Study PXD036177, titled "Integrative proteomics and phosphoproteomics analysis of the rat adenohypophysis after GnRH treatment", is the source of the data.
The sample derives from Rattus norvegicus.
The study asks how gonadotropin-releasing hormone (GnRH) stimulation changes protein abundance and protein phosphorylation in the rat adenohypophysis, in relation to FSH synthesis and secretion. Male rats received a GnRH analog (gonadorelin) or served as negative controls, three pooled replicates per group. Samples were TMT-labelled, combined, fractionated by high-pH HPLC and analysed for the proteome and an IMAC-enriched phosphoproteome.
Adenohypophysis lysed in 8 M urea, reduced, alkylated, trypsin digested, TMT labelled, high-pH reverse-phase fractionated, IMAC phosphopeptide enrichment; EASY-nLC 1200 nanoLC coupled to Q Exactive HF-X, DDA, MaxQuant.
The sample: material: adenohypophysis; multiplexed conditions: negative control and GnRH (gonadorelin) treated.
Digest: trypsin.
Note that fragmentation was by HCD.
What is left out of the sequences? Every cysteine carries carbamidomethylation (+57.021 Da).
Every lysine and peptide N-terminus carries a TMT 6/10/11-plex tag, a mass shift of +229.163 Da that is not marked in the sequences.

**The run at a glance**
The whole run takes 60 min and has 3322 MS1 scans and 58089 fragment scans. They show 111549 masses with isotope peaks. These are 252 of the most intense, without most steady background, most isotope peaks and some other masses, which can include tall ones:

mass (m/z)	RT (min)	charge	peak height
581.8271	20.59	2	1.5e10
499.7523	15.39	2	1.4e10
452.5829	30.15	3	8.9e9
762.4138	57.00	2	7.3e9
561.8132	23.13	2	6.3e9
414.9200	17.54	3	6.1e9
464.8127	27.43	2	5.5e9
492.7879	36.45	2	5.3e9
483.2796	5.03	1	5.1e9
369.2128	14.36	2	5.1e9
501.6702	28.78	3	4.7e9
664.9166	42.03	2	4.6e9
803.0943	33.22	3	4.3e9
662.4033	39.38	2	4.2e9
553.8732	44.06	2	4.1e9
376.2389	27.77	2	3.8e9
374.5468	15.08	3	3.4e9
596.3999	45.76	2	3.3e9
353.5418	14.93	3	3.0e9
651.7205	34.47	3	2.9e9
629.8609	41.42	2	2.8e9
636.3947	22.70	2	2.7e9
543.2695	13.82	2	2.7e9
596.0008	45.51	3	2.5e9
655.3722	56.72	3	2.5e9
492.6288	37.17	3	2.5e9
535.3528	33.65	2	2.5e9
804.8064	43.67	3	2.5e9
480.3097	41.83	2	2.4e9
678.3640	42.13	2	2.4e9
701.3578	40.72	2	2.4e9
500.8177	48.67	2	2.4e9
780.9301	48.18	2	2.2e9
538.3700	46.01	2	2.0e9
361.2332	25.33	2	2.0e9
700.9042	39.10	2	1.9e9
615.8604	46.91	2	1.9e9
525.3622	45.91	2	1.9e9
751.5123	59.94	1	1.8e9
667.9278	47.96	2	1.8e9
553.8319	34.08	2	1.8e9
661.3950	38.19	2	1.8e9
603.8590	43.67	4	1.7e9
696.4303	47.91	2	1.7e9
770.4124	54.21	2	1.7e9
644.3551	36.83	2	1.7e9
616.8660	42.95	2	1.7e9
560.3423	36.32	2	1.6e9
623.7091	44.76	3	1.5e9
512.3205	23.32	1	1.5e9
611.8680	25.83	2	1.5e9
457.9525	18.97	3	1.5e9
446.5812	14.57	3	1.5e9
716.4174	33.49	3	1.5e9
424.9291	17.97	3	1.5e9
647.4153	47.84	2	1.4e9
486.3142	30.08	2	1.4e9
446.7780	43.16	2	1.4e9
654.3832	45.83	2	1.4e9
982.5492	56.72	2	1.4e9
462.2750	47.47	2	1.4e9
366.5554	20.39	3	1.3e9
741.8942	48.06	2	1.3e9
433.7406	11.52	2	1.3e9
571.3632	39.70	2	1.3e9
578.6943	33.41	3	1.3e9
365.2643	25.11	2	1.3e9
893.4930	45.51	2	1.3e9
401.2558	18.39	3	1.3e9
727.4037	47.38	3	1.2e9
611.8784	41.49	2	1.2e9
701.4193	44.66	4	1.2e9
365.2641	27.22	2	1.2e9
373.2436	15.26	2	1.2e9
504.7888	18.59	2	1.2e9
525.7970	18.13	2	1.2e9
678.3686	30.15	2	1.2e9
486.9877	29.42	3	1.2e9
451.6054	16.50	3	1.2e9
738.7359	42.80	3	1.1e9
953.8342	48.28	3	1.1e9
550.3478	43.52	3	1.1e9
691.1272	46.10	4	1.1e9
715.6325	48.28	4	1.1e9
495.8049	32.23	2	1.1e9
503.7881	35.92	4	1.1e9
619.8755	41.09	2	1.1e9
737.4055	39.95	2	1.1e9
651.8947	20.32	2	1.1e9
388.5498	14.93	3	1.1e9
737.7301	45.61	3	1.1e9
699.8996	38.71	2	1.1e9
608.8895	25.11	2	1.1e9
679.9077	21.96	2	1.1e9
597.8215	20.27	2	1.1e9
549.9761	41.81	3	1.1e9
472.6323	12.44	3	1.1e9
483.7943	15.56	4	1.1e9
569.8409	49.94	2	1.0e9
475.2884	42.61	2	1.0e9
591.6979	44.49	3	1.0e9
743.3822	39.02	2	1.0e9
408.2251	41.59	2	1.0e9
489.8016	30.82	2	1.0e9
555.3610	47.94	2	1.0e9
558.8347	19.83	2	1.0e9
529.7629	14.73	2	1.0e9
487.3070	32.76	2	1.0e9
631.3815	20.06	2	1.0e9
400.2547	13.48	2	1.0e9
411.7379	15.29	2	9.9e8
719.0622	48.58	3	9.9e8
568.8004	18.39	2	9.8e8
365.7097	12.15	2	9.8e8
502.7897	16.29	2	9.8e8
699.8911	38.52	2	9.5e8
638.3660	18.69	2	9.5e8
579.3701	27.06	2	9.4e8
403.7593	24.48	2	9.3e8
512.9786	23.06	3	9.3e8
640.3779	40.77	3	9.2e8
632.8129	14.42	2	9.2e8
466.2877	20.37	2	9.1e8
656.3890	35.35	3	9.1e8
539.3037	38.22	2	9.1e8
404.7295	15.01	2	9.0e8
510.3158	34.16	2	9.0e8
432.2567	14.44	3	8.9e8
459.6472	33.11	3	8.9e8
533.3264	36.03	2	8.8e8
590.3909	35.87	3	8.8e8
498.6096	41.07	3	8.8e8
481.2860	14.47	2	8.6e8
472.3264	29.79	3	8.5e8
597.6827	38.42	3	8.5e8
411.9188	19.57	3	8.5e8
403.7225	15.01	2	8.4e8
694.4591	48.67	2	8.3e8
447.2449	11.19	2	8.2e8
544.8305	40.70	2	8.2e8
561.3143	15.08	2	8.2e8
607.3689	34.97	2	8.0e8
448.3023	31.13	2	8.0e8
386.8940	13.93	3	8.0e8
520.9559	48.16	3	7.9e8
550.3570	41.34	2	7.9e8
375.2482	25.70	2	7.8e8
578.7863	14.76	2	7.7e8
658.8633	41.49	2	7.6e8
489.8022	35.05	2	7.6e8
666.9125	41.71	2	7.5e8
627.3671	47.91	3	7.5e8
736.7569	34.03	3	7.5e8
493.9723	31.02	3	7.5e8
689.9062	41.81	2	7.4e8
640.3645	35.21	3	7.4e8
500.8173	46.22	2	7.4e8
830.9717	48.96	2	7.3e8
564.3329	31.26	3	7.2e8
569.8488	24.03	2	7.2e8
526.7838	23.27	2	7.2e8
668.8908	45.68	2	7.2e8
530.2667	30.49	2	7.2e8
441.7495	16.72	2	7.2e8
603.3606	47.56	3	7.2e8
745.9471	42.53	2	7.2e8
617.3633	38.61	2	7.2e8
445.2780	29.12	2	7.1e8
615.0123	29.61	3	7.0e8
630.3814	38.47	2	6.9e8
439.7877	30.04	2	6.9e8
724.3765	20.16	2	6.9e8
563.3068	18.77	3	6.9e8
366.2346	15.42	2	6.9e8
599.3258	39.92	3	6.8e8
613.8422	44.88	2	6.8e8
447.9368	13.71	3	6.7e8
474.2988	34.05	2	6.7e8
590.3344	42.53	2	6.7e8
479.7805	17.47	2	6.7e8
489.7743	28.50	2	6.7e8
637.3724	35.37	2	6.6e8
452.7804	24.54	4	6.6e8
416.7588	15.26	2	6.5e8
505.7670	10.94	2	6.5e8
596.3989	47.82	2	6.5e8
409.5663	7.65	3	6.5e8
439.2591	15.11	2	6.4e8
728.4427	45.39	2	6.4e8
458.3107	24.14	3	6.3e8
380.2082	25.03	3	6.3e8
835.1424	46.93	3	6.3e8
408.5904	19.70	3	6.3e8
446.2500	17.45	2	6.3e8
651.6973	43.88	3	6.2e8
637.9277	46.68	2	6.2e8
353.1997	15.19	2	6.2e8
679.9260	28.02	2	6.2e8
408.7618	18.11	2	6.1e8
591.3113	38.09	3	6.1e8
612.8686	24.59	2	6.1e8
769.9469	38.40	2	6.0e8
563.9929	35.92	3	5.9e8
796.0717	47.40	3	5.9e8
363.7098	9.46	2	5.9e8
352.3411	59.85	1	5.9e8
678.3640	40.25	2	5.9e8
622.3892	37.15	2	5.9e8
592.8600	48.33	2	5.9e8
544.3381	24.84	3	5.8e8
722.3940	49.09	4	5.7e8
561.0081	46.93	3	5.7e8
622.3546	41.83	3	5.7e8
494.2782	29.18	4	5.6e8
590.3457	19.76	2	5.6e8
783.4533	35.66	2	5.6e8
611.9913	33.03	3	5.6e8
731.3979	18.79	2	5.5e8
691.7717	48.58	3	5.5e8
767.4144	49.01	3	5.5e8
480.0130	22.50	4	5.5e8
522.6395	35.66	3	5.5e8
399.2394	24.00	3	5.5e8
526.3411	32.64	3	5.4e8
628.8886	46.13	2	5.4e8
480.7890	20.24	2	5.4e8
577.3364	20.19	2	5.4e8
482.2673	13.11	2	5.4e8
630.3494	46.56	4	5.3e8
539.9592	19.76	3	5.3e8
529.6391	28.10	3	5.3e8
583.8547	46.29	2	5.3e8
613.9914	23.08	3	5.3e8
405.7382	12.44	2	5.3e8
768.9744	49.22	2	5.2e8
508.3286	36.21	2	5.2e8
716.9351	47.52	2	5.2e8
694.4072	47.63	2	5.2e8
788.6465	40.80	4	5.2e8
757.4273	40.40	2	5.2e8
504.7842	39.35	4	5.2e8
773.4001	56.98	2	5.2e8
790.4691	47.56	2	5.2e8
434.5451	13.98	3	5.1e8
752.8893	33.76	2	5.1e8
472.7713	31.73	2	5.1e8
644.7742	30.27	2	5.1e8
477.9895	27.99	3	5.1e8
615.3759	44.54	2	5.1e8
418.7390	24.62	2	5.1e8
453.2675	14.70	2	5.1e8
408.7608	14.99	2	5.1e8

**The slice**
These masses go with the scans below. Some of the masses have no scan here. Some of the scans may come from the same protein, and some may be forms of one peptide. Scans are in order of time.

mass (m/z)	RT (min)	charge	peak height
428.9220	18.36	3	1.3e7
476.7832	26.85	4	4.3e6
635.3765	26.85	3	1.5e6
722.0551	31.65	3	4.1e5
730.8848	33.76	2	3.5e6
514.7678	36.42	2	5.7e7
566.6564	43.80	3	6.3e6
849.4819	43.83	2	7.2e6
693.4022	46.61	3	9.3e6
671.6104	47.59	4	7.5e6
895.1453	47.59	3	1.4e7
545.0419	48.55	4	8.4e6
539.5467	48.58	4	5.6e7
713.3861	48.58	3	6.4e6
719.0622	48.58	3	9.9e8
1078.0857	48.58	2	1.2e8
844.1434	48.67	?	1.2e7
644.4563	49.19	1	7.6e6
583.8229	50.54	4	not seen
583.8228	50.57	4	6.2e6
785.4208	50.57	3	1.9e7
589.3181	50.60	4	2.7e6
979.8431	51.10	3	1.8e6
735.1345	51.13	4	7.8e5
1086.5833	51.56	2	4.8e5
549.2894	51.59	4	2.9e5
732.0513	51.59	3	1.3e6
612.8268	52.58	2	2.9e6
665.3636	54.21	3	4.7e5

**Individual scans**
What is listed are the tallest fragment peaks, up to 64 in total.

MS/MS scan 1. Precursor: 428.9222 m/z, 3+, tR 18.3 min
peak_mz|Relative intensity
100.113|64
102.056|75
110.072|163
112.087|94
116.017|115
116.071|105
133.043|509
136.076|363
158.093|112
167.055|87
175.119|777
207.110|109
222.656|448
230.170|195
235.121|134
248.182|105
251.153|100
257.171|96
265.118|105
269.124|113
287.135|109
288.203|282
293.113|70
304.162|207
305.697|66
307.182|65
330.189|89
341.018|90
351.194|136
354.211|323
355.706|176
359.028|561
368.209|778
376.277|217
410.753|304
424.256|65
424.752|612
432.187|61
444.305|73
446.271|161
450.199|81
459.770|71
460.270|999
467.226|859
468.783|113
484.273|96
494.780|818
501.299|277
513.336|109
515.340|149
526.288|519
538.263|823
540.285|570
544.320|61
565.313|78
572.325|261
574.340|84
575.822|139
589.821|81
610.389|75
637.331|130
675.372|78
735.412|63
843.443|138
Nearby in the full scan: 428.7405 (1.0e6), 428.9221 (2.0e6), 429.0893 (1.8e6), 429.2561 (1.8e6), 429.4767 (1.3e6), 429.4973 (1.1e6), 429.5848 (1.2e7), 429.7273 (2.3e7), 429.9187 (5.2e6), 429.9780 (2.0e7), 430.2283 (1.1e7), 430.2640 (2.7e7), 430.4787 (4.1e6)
Annotation: {"imm. H": 110.072, "imm. C(cam)": 133.043, "cleaved tag": 230.170, "y2++": 257.171, "y3++": 305.697, "y1": 376.277, "b2": 444.305, "y2": 513.336, "b3": 515.340, "y3": 610.389, "b4": 675.372}
What it could be:
  TIACPHK (confidence 0.90)
Probable second peptide in the scan: RDPHLACVAYER (4+), giving y1 175.119, y2 304.162, y3 467.226, b2 501.299, y4 538.263, y5 637.331, b4 735.412

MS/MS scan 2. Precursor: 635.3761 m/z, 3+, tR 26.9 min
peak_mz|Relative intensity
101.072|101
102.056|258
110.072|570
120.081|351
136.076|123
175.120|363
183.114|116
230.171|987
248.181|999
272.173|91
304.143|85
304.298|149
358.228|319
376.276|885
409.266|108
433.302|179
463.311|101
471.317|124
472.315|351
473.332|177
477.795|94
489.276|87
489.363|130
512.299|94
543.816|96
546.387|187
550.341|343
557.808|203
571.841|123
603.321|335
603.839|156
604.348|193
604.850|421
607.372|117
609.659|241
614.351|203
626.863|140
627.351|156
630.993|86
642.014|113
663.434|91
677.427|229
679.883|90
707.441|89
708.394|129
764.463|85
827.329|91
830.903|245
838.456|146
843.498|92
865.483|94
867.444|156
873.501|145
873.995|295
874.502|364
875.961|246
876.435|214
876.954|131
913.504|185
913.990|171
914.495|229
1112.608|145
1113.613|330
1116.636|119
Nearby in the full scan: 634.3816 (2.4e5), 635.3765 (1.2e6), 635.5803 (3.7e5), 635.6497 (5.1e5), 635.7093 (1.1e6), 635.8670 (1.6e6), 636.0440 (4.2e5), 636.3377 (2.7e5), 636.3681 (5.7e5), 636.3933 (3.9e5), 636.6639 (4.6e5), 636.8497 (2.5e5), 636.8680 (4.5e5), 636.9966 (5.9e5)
Annotation: {"imm. E": 102.056, "imm. H": 110.072, "cleaved tag": 230.171, "y1": 376.276, "b3++": 409.266, "b4++": 477.795, "y2": 489.363, "y3": 546.387, "b5++": 557.808, "b6++": 614.351, "y4": 677.427, "b7++": 679.883, "b8++": 708.394}
What it could be:
  TKEHCLMGIK (confidence 0.99)

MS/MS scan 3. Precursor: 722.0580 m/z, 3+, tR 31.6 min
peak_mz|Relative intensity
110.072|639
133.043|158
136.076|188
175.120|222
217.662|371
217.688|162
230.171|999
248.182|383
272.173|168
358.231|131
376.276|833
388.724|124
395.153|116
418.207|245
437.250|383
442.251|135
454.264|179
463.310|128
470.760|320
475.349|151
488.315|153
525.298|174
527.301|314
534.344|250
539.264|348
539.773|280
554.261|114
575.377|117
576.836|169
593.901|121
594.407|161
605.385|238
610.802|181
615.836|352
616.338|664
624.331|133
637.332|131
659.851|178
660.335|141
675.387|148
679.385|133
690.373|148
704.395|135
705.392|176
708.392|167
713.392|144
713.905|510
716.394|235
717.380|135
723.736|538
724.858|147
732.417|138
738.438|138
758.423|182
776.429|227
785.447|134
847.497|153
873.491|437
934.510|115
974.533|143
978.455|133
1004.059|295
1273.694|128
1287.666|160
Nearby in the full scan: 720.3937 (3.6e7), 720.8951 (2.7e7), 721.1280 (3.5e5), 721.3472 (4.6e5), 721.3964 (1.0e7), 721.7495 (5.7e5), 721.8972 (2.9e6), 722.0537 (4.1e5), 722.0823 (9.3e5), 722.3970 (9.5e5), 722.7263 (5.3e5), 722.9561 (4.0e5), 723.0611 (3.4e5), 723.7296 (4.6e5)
Annotation: {"imm. H": 110.072, "imm. C(cam)": 133.043, "cleaved tag": 230.171, "y1": 376.276, "y5++": 388.724, "PHC internal": 395.153, "b5++": 418.207, "y6++": 437.250, "b7++": 539.264, "b9-H2O++": 637.332, "b4": 675.387, "y4": 679.385, "y5-H2O": 758.423, "y5": 776.429, "y6": 873.491, "y7": 974.533}
What it could be:
  NPPHCLEITPPSSEK (confidence 0.99)

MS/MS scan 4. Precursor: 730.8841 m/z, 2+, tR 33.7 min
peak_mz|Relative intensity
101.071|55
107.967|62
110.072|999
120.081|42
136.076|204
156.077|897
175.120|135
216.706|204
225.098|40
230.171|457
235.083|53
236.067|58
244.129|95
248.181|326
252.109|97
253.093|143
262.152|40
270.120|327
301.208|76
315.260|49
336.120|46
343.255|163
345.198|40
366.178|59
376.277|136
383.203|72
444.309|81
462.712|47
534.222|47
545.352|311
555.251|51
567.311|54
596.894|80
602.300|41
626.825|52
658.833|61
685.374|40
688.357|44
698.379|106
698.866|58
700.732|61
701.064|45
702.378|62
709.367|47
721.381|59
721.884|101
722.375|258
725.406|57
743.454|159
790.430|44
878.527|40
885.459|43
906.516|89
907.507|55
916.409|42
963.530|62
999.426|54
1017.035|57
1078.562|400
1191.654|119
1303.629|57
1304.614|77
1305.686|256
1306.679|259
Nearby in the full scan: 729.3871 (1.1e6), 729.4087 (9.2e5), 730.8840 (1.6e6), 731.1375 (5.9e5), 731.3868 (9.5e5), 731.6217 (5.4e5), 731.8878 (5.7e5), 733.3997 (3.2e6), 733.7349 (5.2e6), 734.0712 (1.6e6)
Annotation: {"imm. H": 110.072, "imm. Y": 136.076, "y1": 156.077, "cleaved tag": 230.171, "y2-H2O": 252.109, "y2-NH3": 253.093, "y2": 270.120, "a1": 315.260, "YGD internal": 336.120, "b1": 343.255, "y3-NH3": 366.178, "y3": 383.203, "b2": 444.309, "PTYGD internal": 534.222, "b3": 545.352, "y5": 555.251, "precursor-H2O++": 721.884, "precursor-NH3++": 722.375, "b5": 743.454, "b6": 906.516, "y8": 916.409, "b7": 963.530, "b8": 1078.562, "b9": 1191.654, "b10": 1305.686, "b10 iso1": 1306.679}
What it could be:
  LTTPTYGDLNH (confidence 0.99)

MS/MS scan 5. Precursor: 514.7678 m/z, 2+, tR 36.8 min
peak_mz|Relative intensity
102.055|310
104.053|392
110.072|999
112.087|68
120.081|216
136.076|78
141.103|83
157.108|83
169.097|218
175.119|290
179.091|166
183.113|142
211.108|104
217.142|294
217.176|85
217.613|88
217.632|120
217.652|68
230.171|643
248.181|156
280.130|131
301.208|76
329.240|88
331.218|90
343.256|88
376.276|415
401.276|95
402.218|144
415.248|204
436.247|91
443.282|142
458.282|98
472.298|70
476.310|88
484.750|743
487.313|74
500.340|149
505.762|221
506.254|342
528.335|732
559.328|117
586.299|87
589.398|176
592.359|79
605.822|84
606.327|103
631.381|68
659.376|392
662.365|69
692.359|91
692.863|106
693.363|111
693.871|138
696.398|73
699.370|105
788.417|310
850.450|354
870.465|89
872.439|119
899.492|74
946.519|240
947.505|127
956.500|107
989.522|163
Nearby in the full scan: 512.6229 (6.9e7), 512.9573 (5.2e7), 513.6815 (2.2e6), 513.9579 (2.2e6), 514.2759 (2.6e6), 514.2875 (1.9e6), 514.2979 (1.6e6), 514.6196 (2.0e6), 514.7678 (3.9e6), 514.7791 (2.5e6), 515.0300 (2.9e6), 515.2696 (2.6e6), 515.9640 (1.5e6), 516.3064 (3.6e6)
Annotation: no assignments
What it could be: unknown

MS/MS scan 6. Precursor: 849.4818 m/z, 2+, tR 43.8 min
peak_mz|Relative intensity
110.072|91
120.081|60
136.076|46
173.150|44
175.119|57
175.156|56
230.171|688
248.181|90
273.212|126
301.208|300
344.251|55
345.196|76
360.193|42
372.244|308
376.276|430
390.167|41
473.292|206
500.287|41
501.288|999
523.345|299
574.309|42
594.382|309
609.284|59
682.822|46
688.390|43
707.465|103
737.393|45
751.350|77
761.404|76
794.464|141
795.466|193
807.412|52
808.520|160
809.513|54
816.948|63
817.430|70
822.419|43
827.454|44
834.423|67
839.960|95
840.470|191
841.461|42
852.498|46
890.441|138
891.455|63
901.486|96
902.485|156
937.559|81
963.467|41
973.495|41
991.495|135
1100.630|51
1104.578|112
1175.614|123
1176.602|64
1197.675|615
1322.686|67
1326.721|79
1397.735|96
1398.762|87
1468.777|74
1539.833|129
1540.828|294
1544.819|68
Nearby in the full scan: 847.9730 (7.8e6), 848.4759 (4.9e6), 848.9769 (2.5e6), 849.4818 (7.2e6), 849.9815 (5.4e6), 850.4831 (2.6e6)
Annotation: {"imm. F": 120.081, "imm. Y": 136.076, "cleaved tag": 230.171, "a1": 273.212, "b1": 301.208, "a2": 344.251, "b2": 372.244, "y1": 376.276, "EPY internal": 390.167, "a3": 473.292, "b3": 501.288, "y2": 523.345, "y3": 594.382, "y4": 707.465, "b5": 761.404, "y5": 808.520, "precursor-H2O++": 840.470, "b6": 890.441, "y6": 937.559, "b7": 991.495, "y7": 1100.630, "b8": 1104.578, "b9": 1175.614, "y8": 1197.675, "b10": 1322.686, "y9": 1326.721}
What it could be:
  AAEPYETIAFK (confidence 0.99)

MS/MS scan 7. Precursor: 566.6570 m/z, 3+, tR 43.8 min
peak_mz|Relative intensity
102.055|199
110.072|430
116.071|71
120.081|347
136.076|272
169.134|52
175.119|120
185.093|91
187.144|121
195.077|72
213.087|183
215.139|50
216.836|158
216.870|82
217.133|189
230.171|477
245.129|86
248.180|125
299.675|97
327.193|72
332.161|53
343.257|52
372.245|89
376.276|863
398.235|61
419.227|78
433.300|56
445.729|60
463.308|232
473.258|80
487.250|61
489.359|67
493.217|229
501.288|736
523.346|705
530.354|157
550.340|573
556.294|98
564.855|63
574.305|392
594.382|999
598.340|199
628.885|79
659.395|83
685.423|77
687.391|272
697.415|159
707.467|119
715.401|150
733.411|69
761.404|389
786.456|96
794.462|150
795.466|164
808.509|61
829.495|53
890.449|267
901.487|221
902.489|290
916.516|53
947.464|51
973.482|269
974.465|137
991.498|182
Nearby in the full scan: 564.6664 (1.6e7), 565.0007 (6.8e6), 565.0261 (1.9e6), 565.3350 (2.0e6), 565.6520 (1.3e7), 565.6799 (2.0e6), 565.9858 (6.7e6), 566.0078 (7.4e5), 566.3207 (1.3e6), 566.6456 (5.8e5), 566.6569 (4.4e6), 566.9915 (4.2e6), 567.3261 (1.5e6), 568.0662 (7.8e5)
Same neutral mass as scan 6, in a different charge state and at about the same time. Shared peaks include that scan's b5, b6, b7, y1, y2, y3, y4 and y5.
Annotation: {"imm. E": 102.055, "imm. F": 120.081, "imm. Y": 136.076, "TI-CO internal": 187.144, "TI internal": 215.139, "cleaved tag": 230.171, "b2": 372.245, "y1": 376.276, "b3": 501.288, "y2": 523.346, "y3": 594.382, "b4": 598.340, "y4": 707.467, "a5": 733.411, "b5": 761.404, "y5": 808.509, "b6": 890.449, "b7-H2O": 973.482, "b7": 991.498}
What it could be:
  AAEPYETIAFK (confidence 0.99)

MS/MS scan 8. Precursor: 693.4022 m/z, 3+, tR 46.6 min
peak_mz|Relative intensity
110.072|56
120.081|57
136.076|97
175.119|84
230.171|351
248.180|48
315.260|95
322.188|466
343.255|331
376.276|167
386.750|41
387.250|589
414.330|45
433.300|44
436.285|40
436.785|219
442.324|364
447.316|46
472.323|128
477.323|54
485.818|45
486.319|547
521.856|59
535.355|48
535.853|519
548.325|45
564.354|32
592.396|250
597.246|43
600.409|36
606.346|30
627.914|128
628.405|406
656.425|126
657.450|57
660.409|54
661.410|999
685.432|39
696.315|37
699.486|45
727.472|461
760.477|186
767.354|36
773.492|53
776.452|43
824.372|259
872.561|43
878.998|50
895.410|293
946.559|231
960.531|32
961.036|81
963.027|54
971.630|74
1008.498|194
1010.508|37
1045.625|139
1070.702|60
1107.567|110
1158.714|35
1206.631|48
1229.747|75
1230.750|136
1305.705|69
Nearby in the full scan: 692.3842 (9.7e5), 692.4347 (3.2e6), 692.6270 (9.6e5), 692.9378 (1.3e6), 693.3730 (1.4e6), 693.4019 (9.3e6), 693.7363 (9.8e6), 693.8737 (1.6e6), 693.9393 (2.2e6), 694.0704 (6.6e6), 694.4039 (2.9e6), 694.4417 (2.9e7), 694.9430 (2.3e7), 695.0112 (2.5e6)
Annotation: {"imm. F": 120.081, "y1": 175.119, "cleaved tag": 230.171, "y2": 322.188, "b3++": 387.250, "b4++": 436.785, "b5++": 486.319, "b6++": 535.853, "b7++": 592.396, "y4": 597.246, "b8++": 627.914, "b9++": 656.425, "y5": 696.315, "y6": 767.354, "b3": 773.492, "y7": 824.372, "b4": 872.561, "y8": 895.410, "b5": 971.630, "y9": 1008.498, "b6": 1070.702, "y10": 1107.567, "y11": 1206.631, "y12": 1305.705}
What it could be:
  KADVVVLAGAVCDFR (confidence 0.99)

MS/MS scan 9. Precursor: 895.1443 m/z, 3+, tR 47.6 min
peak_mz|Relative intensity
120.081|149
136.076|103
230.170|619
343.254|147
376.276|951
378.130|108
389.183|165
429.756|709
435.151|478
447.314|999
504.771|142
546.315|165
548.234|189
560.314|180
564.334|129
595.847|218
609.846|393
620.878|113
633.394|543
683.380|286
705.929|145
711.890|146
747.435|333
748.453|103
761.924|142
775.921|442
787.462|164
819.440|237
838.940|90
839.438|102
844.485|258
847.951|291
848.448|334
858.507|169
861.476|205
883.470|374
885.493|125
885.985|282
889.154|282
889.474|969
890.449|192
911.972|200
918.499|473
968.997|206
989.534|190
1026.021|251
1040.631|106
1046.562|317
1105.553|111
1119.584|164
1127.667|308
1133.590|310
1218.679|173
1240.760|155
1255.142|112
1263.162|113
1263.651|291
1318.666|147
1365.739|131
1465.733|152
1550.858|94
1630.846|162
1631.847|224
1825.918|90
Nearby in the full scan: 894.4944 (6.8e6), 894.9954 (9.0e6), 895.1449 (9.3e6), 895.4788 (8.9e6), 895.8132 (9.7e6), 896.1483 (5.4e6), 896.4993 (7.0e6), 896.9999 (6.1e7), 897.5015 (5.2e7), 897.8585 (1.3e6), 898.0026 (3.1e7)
Annotation: {"imm. F": 120.081, "cleaved tag": 230.170, "b1": 343.254, "y1": 376.276, "b5++": 429.756, "y2": 447.314, "b7++": 560.314, "b8++": 609.846, "y3": 633.394, "b9++": 683.380, "b10++": 711.890, "y4": 747.435, "b11++": 775.921, "b12++": 819.440, "b13-H2O++": 838.940, "b13-NH3++": 839.438, "b13++": 847.951, "b13++ iso1": 848.448, "b5": 858.507, "y5": 861.476, "b14++": 883.470, "precursor-NH3+++": 889.474, "b15++": 911.972, "y6": 918.499, "b16++": 968.997, "y7": 989.534, "b17++": 1026.021, "y8": 1046.562, "y9": 1133.590, "b8": 1218.679, "y11": 1318.666, "b9": 1365.739, "y12": 1465.733, "y15": 1825.918}
What it could be:
  IFRPDNFVFGQSGAGNNWAK (confidence 0.99)

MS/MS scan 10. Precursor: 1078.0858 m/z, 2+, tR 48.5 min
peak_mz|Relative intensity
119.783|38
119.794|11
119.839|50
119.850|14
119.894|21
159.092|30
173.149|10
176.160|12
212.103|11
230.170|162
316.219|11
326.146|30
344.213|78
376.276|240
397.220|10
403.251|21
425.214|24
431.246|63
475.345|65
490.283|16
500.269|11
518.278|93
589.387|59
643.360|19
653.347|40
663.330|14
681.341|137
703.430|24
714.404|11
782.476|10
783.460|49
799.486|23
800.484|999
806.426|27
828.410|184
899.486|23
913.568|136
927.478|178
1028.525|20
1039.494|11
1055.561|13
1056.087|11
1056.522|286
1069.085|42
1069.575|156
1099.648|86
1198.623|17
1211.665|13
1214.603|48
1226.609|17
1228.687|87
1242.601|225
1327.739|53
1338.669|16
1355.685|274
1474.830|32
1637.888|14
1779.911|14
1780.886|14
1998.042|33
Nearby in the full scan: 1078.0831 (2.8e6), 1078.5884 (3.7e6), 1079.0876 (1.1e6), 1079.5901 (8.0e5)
Annotation: {"imm. W": 159.092, "PN internal": 212.103, "cleaved tag": 230.170, "a1": 316.219, "PNN internal": 326.146, "b1": 344.213, "y1": 376.276, "a2": 403.251, "PNNV internal": 425.214, "b2": 431.246, "y2": 475.345, "a3": 490.283, "b3-H2O": 500.269, "b3": 518.278, "y3": 589.387, "a4": 653.347, "b4-H2O": 663.330, "b4": 681.341, "y4": 703.430, "y5-NH3": 783.460, "y5": 800.484, "b5": 828.410, "a6": 899.486, "y6": 913.568, "b6": 927.478, "a7": 1028.525, "b7-NH3": 1039.494, "b7": 1056.522, "precursor-H2O++": 1069.085, "precursor-NH3++": 1069.575, "y7": 1099.648, "y8-NH3": 1211.665, "a8": 1214.603, "y8": 1228.687, "b8": 1242.601, "b9-NH3": 1338.669, "b9": 1355.685, "y10": 1474.830, "y11": 1637.888}
What it could be:
  NSSYFVEWIPNNVK (confidence 0.99)

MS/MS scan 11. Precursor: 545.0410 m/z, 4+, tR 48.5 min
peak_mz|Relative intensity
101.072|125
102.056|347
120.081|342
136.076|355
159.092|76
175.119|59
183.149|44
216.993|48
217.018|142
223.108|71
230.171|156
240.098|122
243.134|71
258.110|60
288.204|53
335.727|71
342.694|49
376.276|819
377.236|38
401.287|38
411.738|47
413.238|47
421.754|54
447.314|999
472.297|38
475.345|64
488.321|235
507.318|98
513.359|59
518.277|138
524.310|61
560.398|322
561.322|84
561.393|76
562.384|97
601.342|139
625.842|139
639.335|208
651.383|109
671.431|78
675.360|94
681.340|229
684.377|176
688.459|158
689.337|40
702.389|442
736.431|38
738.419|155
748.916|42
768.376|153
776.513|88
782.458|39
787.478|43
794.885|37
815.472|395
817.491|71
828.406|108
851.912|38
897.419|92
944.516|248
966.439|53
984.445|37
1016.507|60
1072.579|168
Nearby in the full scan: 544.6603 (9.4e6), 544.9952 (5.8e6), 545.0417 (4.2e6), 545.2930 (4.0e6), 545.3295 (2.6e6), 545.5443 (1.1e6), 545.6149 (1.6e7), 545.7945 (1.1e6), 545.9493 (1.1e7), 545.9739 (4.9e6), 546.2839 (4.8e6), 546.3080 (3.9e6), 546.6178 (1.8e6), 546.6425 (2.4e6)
Annotation: no assignments
What it could be: none found

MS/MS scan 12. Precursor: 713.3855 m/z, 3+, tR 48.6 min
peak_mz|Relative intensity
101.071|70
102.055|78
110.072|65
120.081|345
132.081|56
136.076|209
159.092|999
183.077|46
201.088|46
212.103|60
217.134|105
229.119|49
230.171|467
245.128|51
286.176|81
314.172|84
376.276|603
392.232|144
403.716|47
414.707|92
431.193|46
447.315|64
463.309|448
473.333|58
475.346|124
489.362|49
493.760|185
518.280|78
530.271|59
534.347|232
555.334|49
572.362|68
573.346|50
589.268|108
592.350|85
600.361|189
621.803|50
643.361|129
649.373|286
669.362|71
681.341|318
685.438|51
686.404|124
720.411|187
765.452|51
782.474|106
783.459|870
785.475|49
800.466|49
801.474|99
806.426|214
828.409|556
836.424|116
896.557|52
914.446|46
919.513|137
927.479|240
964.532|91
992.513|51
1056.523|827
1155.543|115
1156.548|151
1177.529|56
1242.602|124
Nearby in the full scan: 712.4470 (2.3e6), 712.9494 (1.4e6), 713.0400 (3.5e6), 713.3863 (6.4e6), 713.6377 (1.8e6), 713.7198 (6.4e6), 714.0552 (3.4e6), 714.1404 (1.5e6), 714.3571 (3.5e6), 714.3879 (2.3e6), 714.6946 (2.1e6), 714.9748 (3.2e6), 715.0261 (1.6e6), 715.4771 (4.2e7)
Against scan 10, the neutral mass is about 17.02 Da lighter. The peaks in common include scan 10's b3, b4, b5, b6, b7, b8, y1 and y2. Moved by the same mass: scan 10's y3 to 572.362, y4 to 686.404, y5 to 783.459.
Annotation: {"imm. E": 102.055, "imm. F": 120.081, "imm. Y": 136.076, "imm. W": 159.092, "PN internal": 212.103, "VE internal": 229.119, "cleaved tag": 230.171, "y1": 376.276, "y5++": 392.232, "y2": 475.346, "b3": 518.280, "y3-NH3": 555.334, "y3": 572.362, "b4": 681.341, "y4": 686.404, "y5": 783.459, "b5": 828.409, "b6": 927.479, "b7": 1056.523, "b8": 1242.602}
What it could be:
  NSSYFVEWIPNN[-17.0265]VK (confidence 0.70)

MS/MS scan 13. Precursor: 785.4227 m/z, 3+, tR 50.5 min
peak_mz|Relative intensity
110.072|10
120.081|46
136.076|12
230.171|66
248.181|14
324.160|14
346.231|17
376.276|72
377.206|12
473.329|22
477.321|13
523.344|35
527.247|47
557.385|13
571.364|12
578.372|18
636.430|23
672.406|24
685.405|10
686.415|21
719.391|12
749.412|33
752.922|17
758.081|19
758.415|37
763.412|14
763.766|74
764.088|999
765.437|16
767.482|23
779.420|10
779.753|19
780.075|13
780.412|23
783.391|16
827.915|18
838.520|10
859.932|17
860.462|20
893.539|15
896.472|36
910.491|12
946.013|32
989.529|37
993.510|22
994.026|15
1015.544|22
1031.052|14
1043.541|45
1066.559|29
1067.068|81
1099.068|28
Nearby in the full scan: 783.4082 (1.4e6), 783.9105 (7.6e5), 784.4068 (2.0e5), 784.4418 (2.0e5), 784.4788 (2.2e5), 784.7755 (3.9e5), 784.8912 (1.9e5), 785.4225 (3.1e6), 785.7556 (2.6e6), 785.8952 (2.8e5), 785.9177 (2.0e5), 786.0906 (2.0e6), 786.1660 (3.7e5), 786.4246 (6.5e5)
Annotation: {"imm. F": 120.081, "cleaved tag": 230.171, "y1": 376.276, "b1": 377.206, "y2": 523.344, "y3": 636.430, "b5-CH4SO": 719.391, "precursor-CH4SO+++": 764.088, "precursor-H2O+++": 779.420, "precursor-H2O+++ iso1": 779.753, "b5": 783.391, "b6": 896.472, "y14++": 910.491, "y15++": 946.013, "y16++": 989.529}
What it could be:
  M[+15.9949]SATFIGNSTAIQELFK with a sodium ion in place of a proton (+21.982 Da) (unlocalised) (confidence 0.90)

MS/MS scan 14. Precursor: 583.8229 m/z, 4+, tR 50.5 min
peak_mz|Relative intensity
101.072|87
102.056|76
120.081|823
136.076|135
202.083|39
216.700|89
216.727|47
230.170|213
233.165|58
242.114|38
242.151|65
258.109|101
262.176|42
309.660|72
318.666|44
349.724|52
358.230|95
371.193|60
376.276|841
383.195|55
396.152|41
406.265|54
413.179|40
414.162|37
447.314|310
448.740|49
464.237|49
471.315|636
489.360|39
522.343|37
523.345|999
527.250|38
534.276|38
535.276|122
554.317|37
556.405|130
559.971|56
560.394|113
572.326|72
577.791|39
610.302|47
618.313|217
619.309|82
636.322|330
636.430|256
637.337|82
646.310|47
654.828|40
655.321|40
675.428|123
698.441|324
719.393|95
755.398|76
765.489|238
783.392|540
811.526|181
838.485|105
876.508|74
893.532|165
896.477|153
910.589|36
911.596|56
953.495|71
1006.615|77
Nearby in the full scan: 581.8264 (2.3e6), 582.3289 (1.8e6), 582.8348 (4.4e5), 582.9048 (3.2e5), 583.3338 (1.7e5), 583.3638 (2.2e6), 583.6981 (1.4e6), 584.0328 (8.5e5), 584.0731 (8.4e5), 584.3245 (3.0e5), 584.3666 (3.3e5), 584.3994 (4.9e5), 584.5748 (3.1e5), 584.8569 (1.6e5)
Against scan 13, this peptide measures about 21.98 Da lighter. Shared peaks include scan 13's b5, b6, y1, y2 and y3.
Annotation: {"imm. Q": 101.072, "imm. E": 102.056, "imm. F": 120.081, "NS internal": 202.083, "cleaved tag": 230.170, "IQ internal": 242.151, "QE internal": 258.109, "y2++": 262.176, "IQE internal": 371.193, "y1": 376.276, "b2": 464.237, "y2": 523.345, "b3": 535.276, "b4-CH4SO": 572.326, "b4-H2O": 618.313, "b4": 636.322, "y3": 636.430, "b5-CH4SO": 719.393, "a5": 755.398, "b5": 783.392, "y5-NH3": 876.508, "y5": 893.532, "b6": 896.477, "b7": 953.495, "y6": 1006.615}
What it could be:
  M[+15.9949]SATFIGNSTAIQELFK (confidence 0.80)
  MSSTFIGNSTAIQELFK (confidence 0.10)
  M[+15.9949]ASTFIGNSTAIQELFK (confidence 0.05)

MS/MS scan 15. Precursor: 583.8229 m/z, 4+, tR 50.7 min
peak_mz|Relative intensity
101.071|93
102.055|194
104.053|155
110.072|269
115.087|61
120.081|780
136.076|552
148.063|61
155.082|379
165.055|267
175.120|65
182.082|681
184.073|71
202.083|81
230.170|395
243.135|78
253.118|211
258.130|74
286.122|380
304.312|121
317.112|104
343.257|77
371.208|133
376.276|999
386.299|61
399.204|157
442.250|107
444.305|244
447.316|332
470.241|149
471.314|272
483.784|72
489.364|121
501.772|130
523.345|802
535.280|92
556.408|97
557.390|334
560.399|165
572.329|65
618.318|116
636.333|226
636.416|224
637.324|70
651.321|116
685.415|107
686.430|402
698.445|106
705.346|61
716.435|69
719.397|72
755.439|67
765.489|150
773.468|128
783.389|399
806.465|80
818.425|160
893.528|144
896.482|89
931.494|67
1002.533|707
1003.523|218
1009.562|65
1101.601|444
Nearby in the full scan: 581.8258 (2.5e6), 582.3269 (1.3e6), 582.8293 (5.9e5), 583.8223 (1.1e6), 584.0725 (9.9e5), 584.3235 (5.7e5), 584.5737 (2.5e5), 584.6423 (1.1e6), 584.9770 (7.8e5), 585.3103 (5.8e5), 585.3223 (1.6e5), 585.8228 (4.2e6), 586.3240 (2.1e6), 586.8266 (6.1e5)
Annotation: {"imm. Q": 101.071, "imm. E": 102.055, "imm. M": 104.053, "imm. F": 120.081, "cleaved tag": 230.170, "y1": 376.276, "y2": 523.345, "b3": 535.280, "b4-H2O": 618.318, "b4": 636.333, "y3": 636.416, "b5": 783.389, "y5": 893.528, "b6": 896.482}
What it could be:
  MSSTFIGNSTAIQELFK (confidence 0.50)
  M[+15.9949]ASTFIGNSTAIQELFK (confidence 0.20)
  M[+15.9949]SATFIGNSTAIQELFK (confidence 0.15)

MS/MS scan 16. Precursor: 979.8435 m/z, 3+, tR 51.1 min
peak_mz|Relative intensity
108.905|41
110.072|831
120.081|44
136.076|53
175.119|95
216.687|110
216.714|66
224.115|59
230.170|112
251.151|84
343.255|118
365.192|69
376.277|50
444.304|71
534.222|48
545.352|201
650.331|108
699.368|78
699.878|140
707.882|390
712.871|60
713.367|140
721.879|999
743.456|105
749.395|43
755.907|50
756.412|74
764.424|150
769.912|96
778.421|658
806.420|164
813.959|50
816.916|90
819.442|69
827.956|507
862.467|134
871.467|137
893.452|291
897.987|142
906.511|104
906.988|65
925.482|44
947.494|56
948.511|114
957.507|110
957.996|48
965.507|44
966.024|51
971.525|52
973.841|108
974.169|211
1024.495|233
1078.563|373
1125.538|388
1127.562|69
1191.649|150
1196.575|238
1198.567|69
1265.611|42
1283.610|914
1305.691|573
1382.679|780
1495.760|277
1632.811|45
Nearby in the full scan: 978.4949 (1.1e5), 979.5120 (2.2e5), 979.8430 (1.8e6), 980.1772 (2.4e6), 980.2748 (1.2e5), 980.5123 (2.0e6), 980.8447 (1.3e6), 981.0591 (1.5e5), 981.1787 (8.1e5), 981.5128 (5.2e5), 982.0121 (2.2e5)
Compared with scan 4, the neutral mass is about 1476.76 Da heavier. Shared peaks include scan 4's b1, b2, b3, b5, b6, b8, b9 and b10. Shifted by that mass: that scan's y1 to 1632.811 (y15 here).
Annotation: {"imm. H": 110.072, "imm. Y": 136.076, "y1": 175.119, "cleaved tag": 230.170, "HL internal": 251.151, "b1": 343.255, "LNH internal": 365.192, "b2": 444.304, "PTYGD internal": 534.222, "b3": 545.352, "y5": 650.331, "b11-H2O++": 712.871, "b11-NH3++": 713.367, "b11++": 721.879, "b5": 743.456, "y6": 749.395, "b12-NH3++": 769.912, "b12++": 778.421, "y7": 806.420, "y15++": 816.916, "b13-NH3++": 819.442, "b13++": 827.956, "b14-H2O++": 862.467, "b14++": 871.467, "y8": 893.452, "b15-H2O++": 897.987, "b6": 906.511, "b15++": 906.988, "b16-H2O++": 948.511, "b16++": 957.507, "precursor-H2O+++": 973.841, "precursor-NH3+++": 974.169, "y9": 1024.495, "b8": 1078.563, "y10": 1125.538, "b9": 1191.649, "y11": 1196.575, "y12-H2O": 1265.611, "y12": 1283.610, "b10": 1305.691, "y13": 1382.679, "y14": 1495.760, "y15": 1632.811}
What it could be:
  LTTPTYGDLNHLVSATMSGVTTCLR (confidence 0.99)

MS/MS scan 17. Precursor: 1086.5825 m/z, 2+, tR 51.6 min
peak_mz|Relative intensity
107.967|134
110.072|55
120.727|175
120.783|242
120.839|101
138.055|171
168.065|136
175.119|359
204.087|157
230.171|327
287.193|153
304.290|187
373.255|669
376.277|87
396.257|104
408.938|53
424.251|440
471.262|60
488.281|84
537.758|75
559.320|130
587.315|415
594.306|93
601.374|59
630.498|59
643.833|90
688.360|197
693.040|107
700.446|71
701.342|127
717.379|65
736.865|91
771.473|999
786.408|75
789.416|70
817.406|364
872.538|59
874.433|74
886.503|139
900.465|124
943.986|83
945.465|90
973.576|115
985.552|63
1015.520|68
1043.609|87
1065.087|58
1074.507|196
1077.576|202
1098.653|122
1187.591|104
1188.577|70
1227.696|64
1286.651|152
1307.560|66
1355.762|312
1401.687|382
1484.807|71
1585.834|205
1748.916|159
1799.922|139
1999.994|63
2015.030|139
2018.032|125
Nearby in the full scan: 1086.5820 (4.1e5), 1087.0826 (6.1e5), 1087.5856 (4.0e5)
Annotation: {"imm. H": 110.072, "y1": 175.119, "cleaved tag": 230.171, "b1": 287.193, "y3": 373.255, "a2": 396.257, "b2": 424.251, "y4-NH3": 471.262, "y4": 488.281, "a3": 559.320, "b3": 587.315, "b9++": 594.306, "y5": 601.374, "b10++": 643.833, "b4": 688.360, "y6": 700.446, "b11++": 701.342, "b12++": 736.865, "y7": 771.473, "b13++": 786.408, "a5": 789.416, "b5": 817.406, "b6": 874.433, "y8": 886.503, "b15++": 900.465, "b7": 945.465, "y9": 985.552, "b8": 1074.507, "precursor-H2O++": 1077.576, "y10": 1098.653, "b9": 1187.591, "y11": 1227.696, "b10": 1286.651, "y13": 1355.762, "b11": 1401.687, "y14": 1484.807, "y15": 1585.834, "y16": 1748.916, "b15": 1799.922}
What it could be:
  GHYTEGAELVDAVLDVVR (confidence 0.99)

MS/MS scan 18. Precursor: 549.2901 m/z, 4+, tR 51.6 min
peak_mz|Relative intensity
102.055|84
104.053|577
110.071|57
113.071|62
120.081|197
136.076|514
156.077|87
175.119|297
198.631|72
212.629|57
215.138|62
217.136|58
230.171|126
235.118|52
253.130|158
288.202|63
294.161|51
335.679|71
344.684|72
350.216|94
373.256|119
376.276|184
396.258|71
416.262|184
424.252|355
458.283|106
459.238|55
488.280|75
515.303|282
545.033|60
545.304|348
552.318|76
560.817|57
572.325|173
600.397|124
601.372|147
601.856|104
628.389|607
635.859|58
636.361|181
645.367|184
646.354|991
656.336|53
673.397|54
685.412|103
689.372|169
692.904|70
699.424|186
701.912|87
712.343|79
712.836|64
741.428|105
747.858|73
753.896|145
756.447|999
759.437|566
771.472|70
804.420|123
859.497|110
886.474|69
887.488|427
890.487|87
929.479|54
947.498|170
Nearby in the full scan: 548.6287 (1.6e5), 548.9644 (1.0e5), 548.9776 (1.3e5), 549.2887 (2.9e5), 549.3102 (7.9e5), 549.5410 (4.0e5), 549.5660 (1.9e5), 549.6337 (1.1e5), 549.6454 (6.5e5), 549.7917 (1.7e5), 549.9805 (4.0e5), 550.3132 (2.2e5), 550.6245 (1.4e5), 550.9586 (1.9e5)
Compared with scan 17, the neutral mass is about 21.98 Da heavier. The peaks in common include that scan's b2, y1, y3, y4, y5 and y7. Moved by the same mass, divided by the ion's charge: that scan's b11++ to 712.343, b12++ to 747.858.
Annotation: {"imm. E": 102.055, "imm. H": 110.071, "imm. Y": 136.076, "y1": 175.119, "b2++": 212.629, "cleaved tag": 230.171, "b3++": 294.161, "b4-H2O++": 335.679, "b4++": 344.684, "y3": 373.256, "a2": 396.258, "b2": 424.252, "y4": 488.280, "precursor-NH3++++": 545.033, "y10++": 560.817, "y5": 601.372, "y13++": 689.372, "b11++": 712.343, "b12++": 747.858, "y14++": 753.896, "y7": 771.472, "y15++": 804.420}
What it could be:
  GHYTEGAELVDAVLDVVR + a sodium ion in place of a proton (+21.982 Da) (site open) (confidence 0.90)

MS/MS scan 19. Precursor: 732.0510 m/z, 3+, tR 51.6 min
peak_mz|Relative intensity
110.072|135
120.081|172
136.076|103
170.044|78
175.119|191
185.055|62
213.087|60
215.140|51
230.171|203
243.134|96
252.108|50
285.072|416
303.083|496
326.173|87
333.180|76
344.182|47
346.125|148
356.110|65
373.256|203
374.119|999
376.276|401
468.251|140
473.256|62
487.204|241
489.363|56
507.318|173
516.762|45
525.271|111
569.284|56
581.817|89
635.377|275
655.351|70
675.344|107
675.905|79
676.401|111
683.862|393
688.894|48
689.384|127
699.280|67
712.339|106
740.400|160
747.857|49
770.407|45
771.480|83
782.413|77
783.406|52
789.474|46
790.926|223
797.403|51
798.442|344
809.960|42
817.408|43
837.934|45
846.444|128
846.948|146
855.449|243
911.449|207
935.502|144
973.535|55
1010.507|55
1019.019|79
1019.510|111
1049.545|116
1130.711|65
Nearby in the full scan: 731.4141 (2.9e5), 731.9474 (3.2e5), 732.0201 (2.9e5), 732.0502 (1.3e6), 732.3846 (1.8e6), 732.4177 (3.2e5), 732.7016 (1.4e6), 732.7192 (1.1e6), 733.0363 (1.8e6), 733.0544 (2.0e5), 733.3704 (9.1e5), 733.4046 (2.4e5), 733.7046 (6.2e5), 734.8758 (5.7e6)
The same neutral mass and time as scan 18, whose b11++, b12++, y3, y7 and y13++ recur. So it is probably the same peptide, although on its own this scan gives no match.
Annotation: no assignments
What it could be: no peptide assigned

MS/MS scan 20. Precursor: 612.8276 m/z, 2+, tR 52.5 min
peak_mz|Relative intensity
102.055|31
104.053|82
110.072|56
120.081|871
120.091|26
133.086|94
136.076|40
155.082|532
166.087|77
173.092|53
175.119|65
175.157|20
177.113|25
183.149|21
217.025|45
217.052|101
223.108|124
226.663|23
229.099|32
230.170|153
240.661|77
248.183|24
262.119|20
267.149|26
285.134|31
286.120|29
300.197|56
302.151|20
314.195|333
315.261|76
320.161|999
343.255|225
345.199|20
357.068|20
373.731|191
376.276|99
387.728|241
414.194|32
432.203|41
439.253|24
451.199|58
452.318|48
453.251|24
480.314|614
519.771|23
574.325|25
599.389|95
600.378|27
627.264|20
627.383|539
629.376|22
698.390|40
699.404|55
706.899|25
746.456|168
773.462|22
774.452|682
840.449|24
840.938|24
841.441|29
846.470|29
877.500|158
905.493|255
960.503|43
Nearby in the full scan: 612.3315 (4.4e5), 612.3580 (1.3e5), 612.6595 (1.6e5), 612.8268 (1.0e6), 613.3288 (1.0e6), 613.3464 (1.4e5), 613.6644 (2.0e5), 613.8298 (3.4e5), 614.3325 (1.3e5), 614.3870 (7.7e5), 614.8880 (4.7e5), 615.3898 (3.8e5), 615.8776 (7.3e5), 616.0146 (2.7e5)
Annotation: {"imm. M": 104.053, "imm. H": 110.072, "imm. F": 120.081, "PG internal": 155.082, "y1": 166.087, "y2": 223.108, "MP internal": 229.099, "cleaved tag": 230.170, "HF internal": 285.134, "MPG internal": 286.120, "y3-H2O": 302.151, "a1": 315.261, "y3": 320.161, "b1": 343.255, "b4++": 387.728, "HFF internal": 432.203, "y4": 451.199, "a2": 452.318, "b5++": 453.251, "b2": 480.314, "a3": 599.389, "b3": 627.383, "a4": 746.456, "b4": 774.452, "a5": 877.500, "b5": 905.493}
What it could be:
  LHFFMPGF (confidence 0.99)

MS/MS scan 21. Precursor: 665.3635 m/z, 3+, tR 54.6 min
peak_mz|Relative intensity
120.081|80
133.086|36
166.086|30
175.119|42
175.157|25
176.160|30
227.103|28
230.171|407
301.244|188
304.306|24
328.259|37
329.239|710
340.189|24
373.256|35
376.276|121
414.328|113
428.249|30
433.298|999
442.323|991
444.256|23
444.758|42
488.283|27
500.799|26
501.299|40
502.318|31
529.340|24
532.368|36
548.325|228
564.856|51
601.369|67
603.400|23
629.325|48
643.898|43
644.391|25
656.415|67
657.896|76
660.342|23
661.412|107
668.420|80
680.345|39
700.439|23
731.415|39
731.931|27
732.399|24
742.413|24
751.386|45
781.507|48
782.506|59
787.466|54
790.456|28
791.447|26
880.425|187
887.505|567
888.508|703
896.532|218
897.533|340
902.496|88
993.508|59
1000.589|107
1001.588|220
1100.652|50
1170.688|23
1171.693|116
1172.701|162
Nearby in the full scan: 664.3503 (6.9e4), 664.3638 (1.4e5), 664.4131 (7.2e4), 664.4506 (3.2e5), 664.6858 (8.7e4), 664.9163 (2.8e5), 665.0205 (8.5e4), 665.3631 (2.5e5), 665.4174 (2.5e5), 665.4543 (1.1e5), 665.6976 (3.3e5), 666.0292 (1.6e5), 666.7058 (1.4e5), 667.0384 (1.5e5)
Annotation: {"y1": 175.119, "cleaved tag": 230.171, "y3": 373.256, "y4": 488.283, "y5": 601.369, "b4": 680.345, "y6": 700.439, "b5": 751.386, "y7": 787.466, "b6": 880.425, "y8": 902.496, "b7": 993.508}
What it could be:
  YTEGAELVDSVLDVVR (confidence 0.90)

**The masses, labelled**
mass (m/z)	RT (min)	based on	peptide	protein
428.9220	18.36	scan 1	TIACPHK	Yy1
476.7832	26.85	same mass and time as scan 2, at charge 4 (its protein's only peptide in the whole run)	TKEHCLMGIK	Mettl14 (rests on one peptide)
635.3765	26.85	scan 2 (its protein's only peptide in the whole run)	TKEHCLMGIK	Mettl14 (rests on one peptide)
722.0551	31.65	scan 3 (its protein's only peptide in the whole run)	NPPHCLEITPPSSEK	Odf2 (rests on one peptide)
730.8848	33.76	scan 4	LTTPTYGDLNH	Tubb2a (or a close relative)
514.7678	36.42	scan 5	unassigned	-
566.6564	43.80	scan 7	AAEPYETIAFK	Sf3a2
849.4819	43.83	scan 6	AAEPYETIAFK	Sf3a2
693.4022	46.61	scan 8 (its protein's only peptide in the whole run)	KADVVVLAGAVCDFR	Ilvbl (rests on one peptide)
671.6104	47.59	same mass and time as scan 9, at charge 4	IFRPDNFVFGQSGAGNNWAK	Tubb2a (or a close relative)
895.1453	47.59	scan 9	IFRPDNFVFGQSGAGNNWAK	Tubb2a (or a close relative)
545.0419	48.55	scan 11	unassigned	-
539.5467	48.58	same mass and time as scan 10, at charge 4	NSSYFVEWIPNNVK	Tubb2a (or a close relative)
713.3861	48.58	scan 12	NSSYFVEWIPNN[-17.0265]VK (uncertain)	Tubb2a (or a close relative), if the peptide is right
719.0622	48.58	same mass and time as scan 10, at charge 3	NSSYFVEWIPNNVK	Tubb2a (or a close relative)
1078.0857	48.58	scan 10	NSSYFVEWIPNNVK	Tubb2a (or a close relative)
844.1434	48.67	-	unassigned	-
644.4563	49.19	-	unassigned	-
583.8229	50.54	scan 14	M[+15.9949]SATFIGNSTAIQELFK (uncertain)	Tubb2a (or a close relative), if the peptide is right
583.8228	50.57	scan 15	MSSTFIGNSTAIQELFK (uncertain)	Tubb3, if the peptide is right
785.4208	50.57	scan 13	M[+15.9949]SATFIGNSTAIQELFK with a sodium ion in place of a proton (+21.982 Da) (unlocalised)	Tubb2a (or a close relative)
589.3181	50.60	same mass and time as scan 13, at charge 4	M[+15.9949]SATFIGNSTAIQELFK, carrying a sodium ion in place of a proton (+21.982 Da) at an undetermined site	Tubb2a (or a close relative)
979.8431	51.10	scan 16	LTTPTYGDLNHLVSATMSGVTTCLR	Tubb2a (or a close relative)
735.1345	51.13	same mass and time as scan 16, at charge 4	LTTPTYGDLNHLVSATMSGVTTCLR	Tubb2a (or a close relative)
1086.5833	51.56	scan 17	GHYTEGAELVDAVLDVVR	a variant or close relative of Tubb2a
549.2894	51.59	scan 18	GHYTEGAELVDAVLDVVR with a sodium ion in place of a proton (+21.982 Da); the site is not settled	a variant or close relative of Tubb2a
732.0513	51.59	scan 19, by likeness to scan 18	GHYTEGAELVDAVLDVVR + a sodium ion in place of a proton (+21.982 Da) (site open)	a variant or close relative of Tubb2a
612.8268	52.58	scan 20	LHFFMPGF	Tubb2a (or a close relative)
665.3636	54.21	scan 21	YTEGAELVDSVLDVVR	Tubb2a (or a close relative)

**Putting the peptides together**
- Scans 4, 9, 10, 13, 16, 17, 18, 20 and 21: 8 peptides of Tubulin beta-2A chain (Tubb2a, P85108) or of its close relatives. Scans 12 and 14 may belong here too.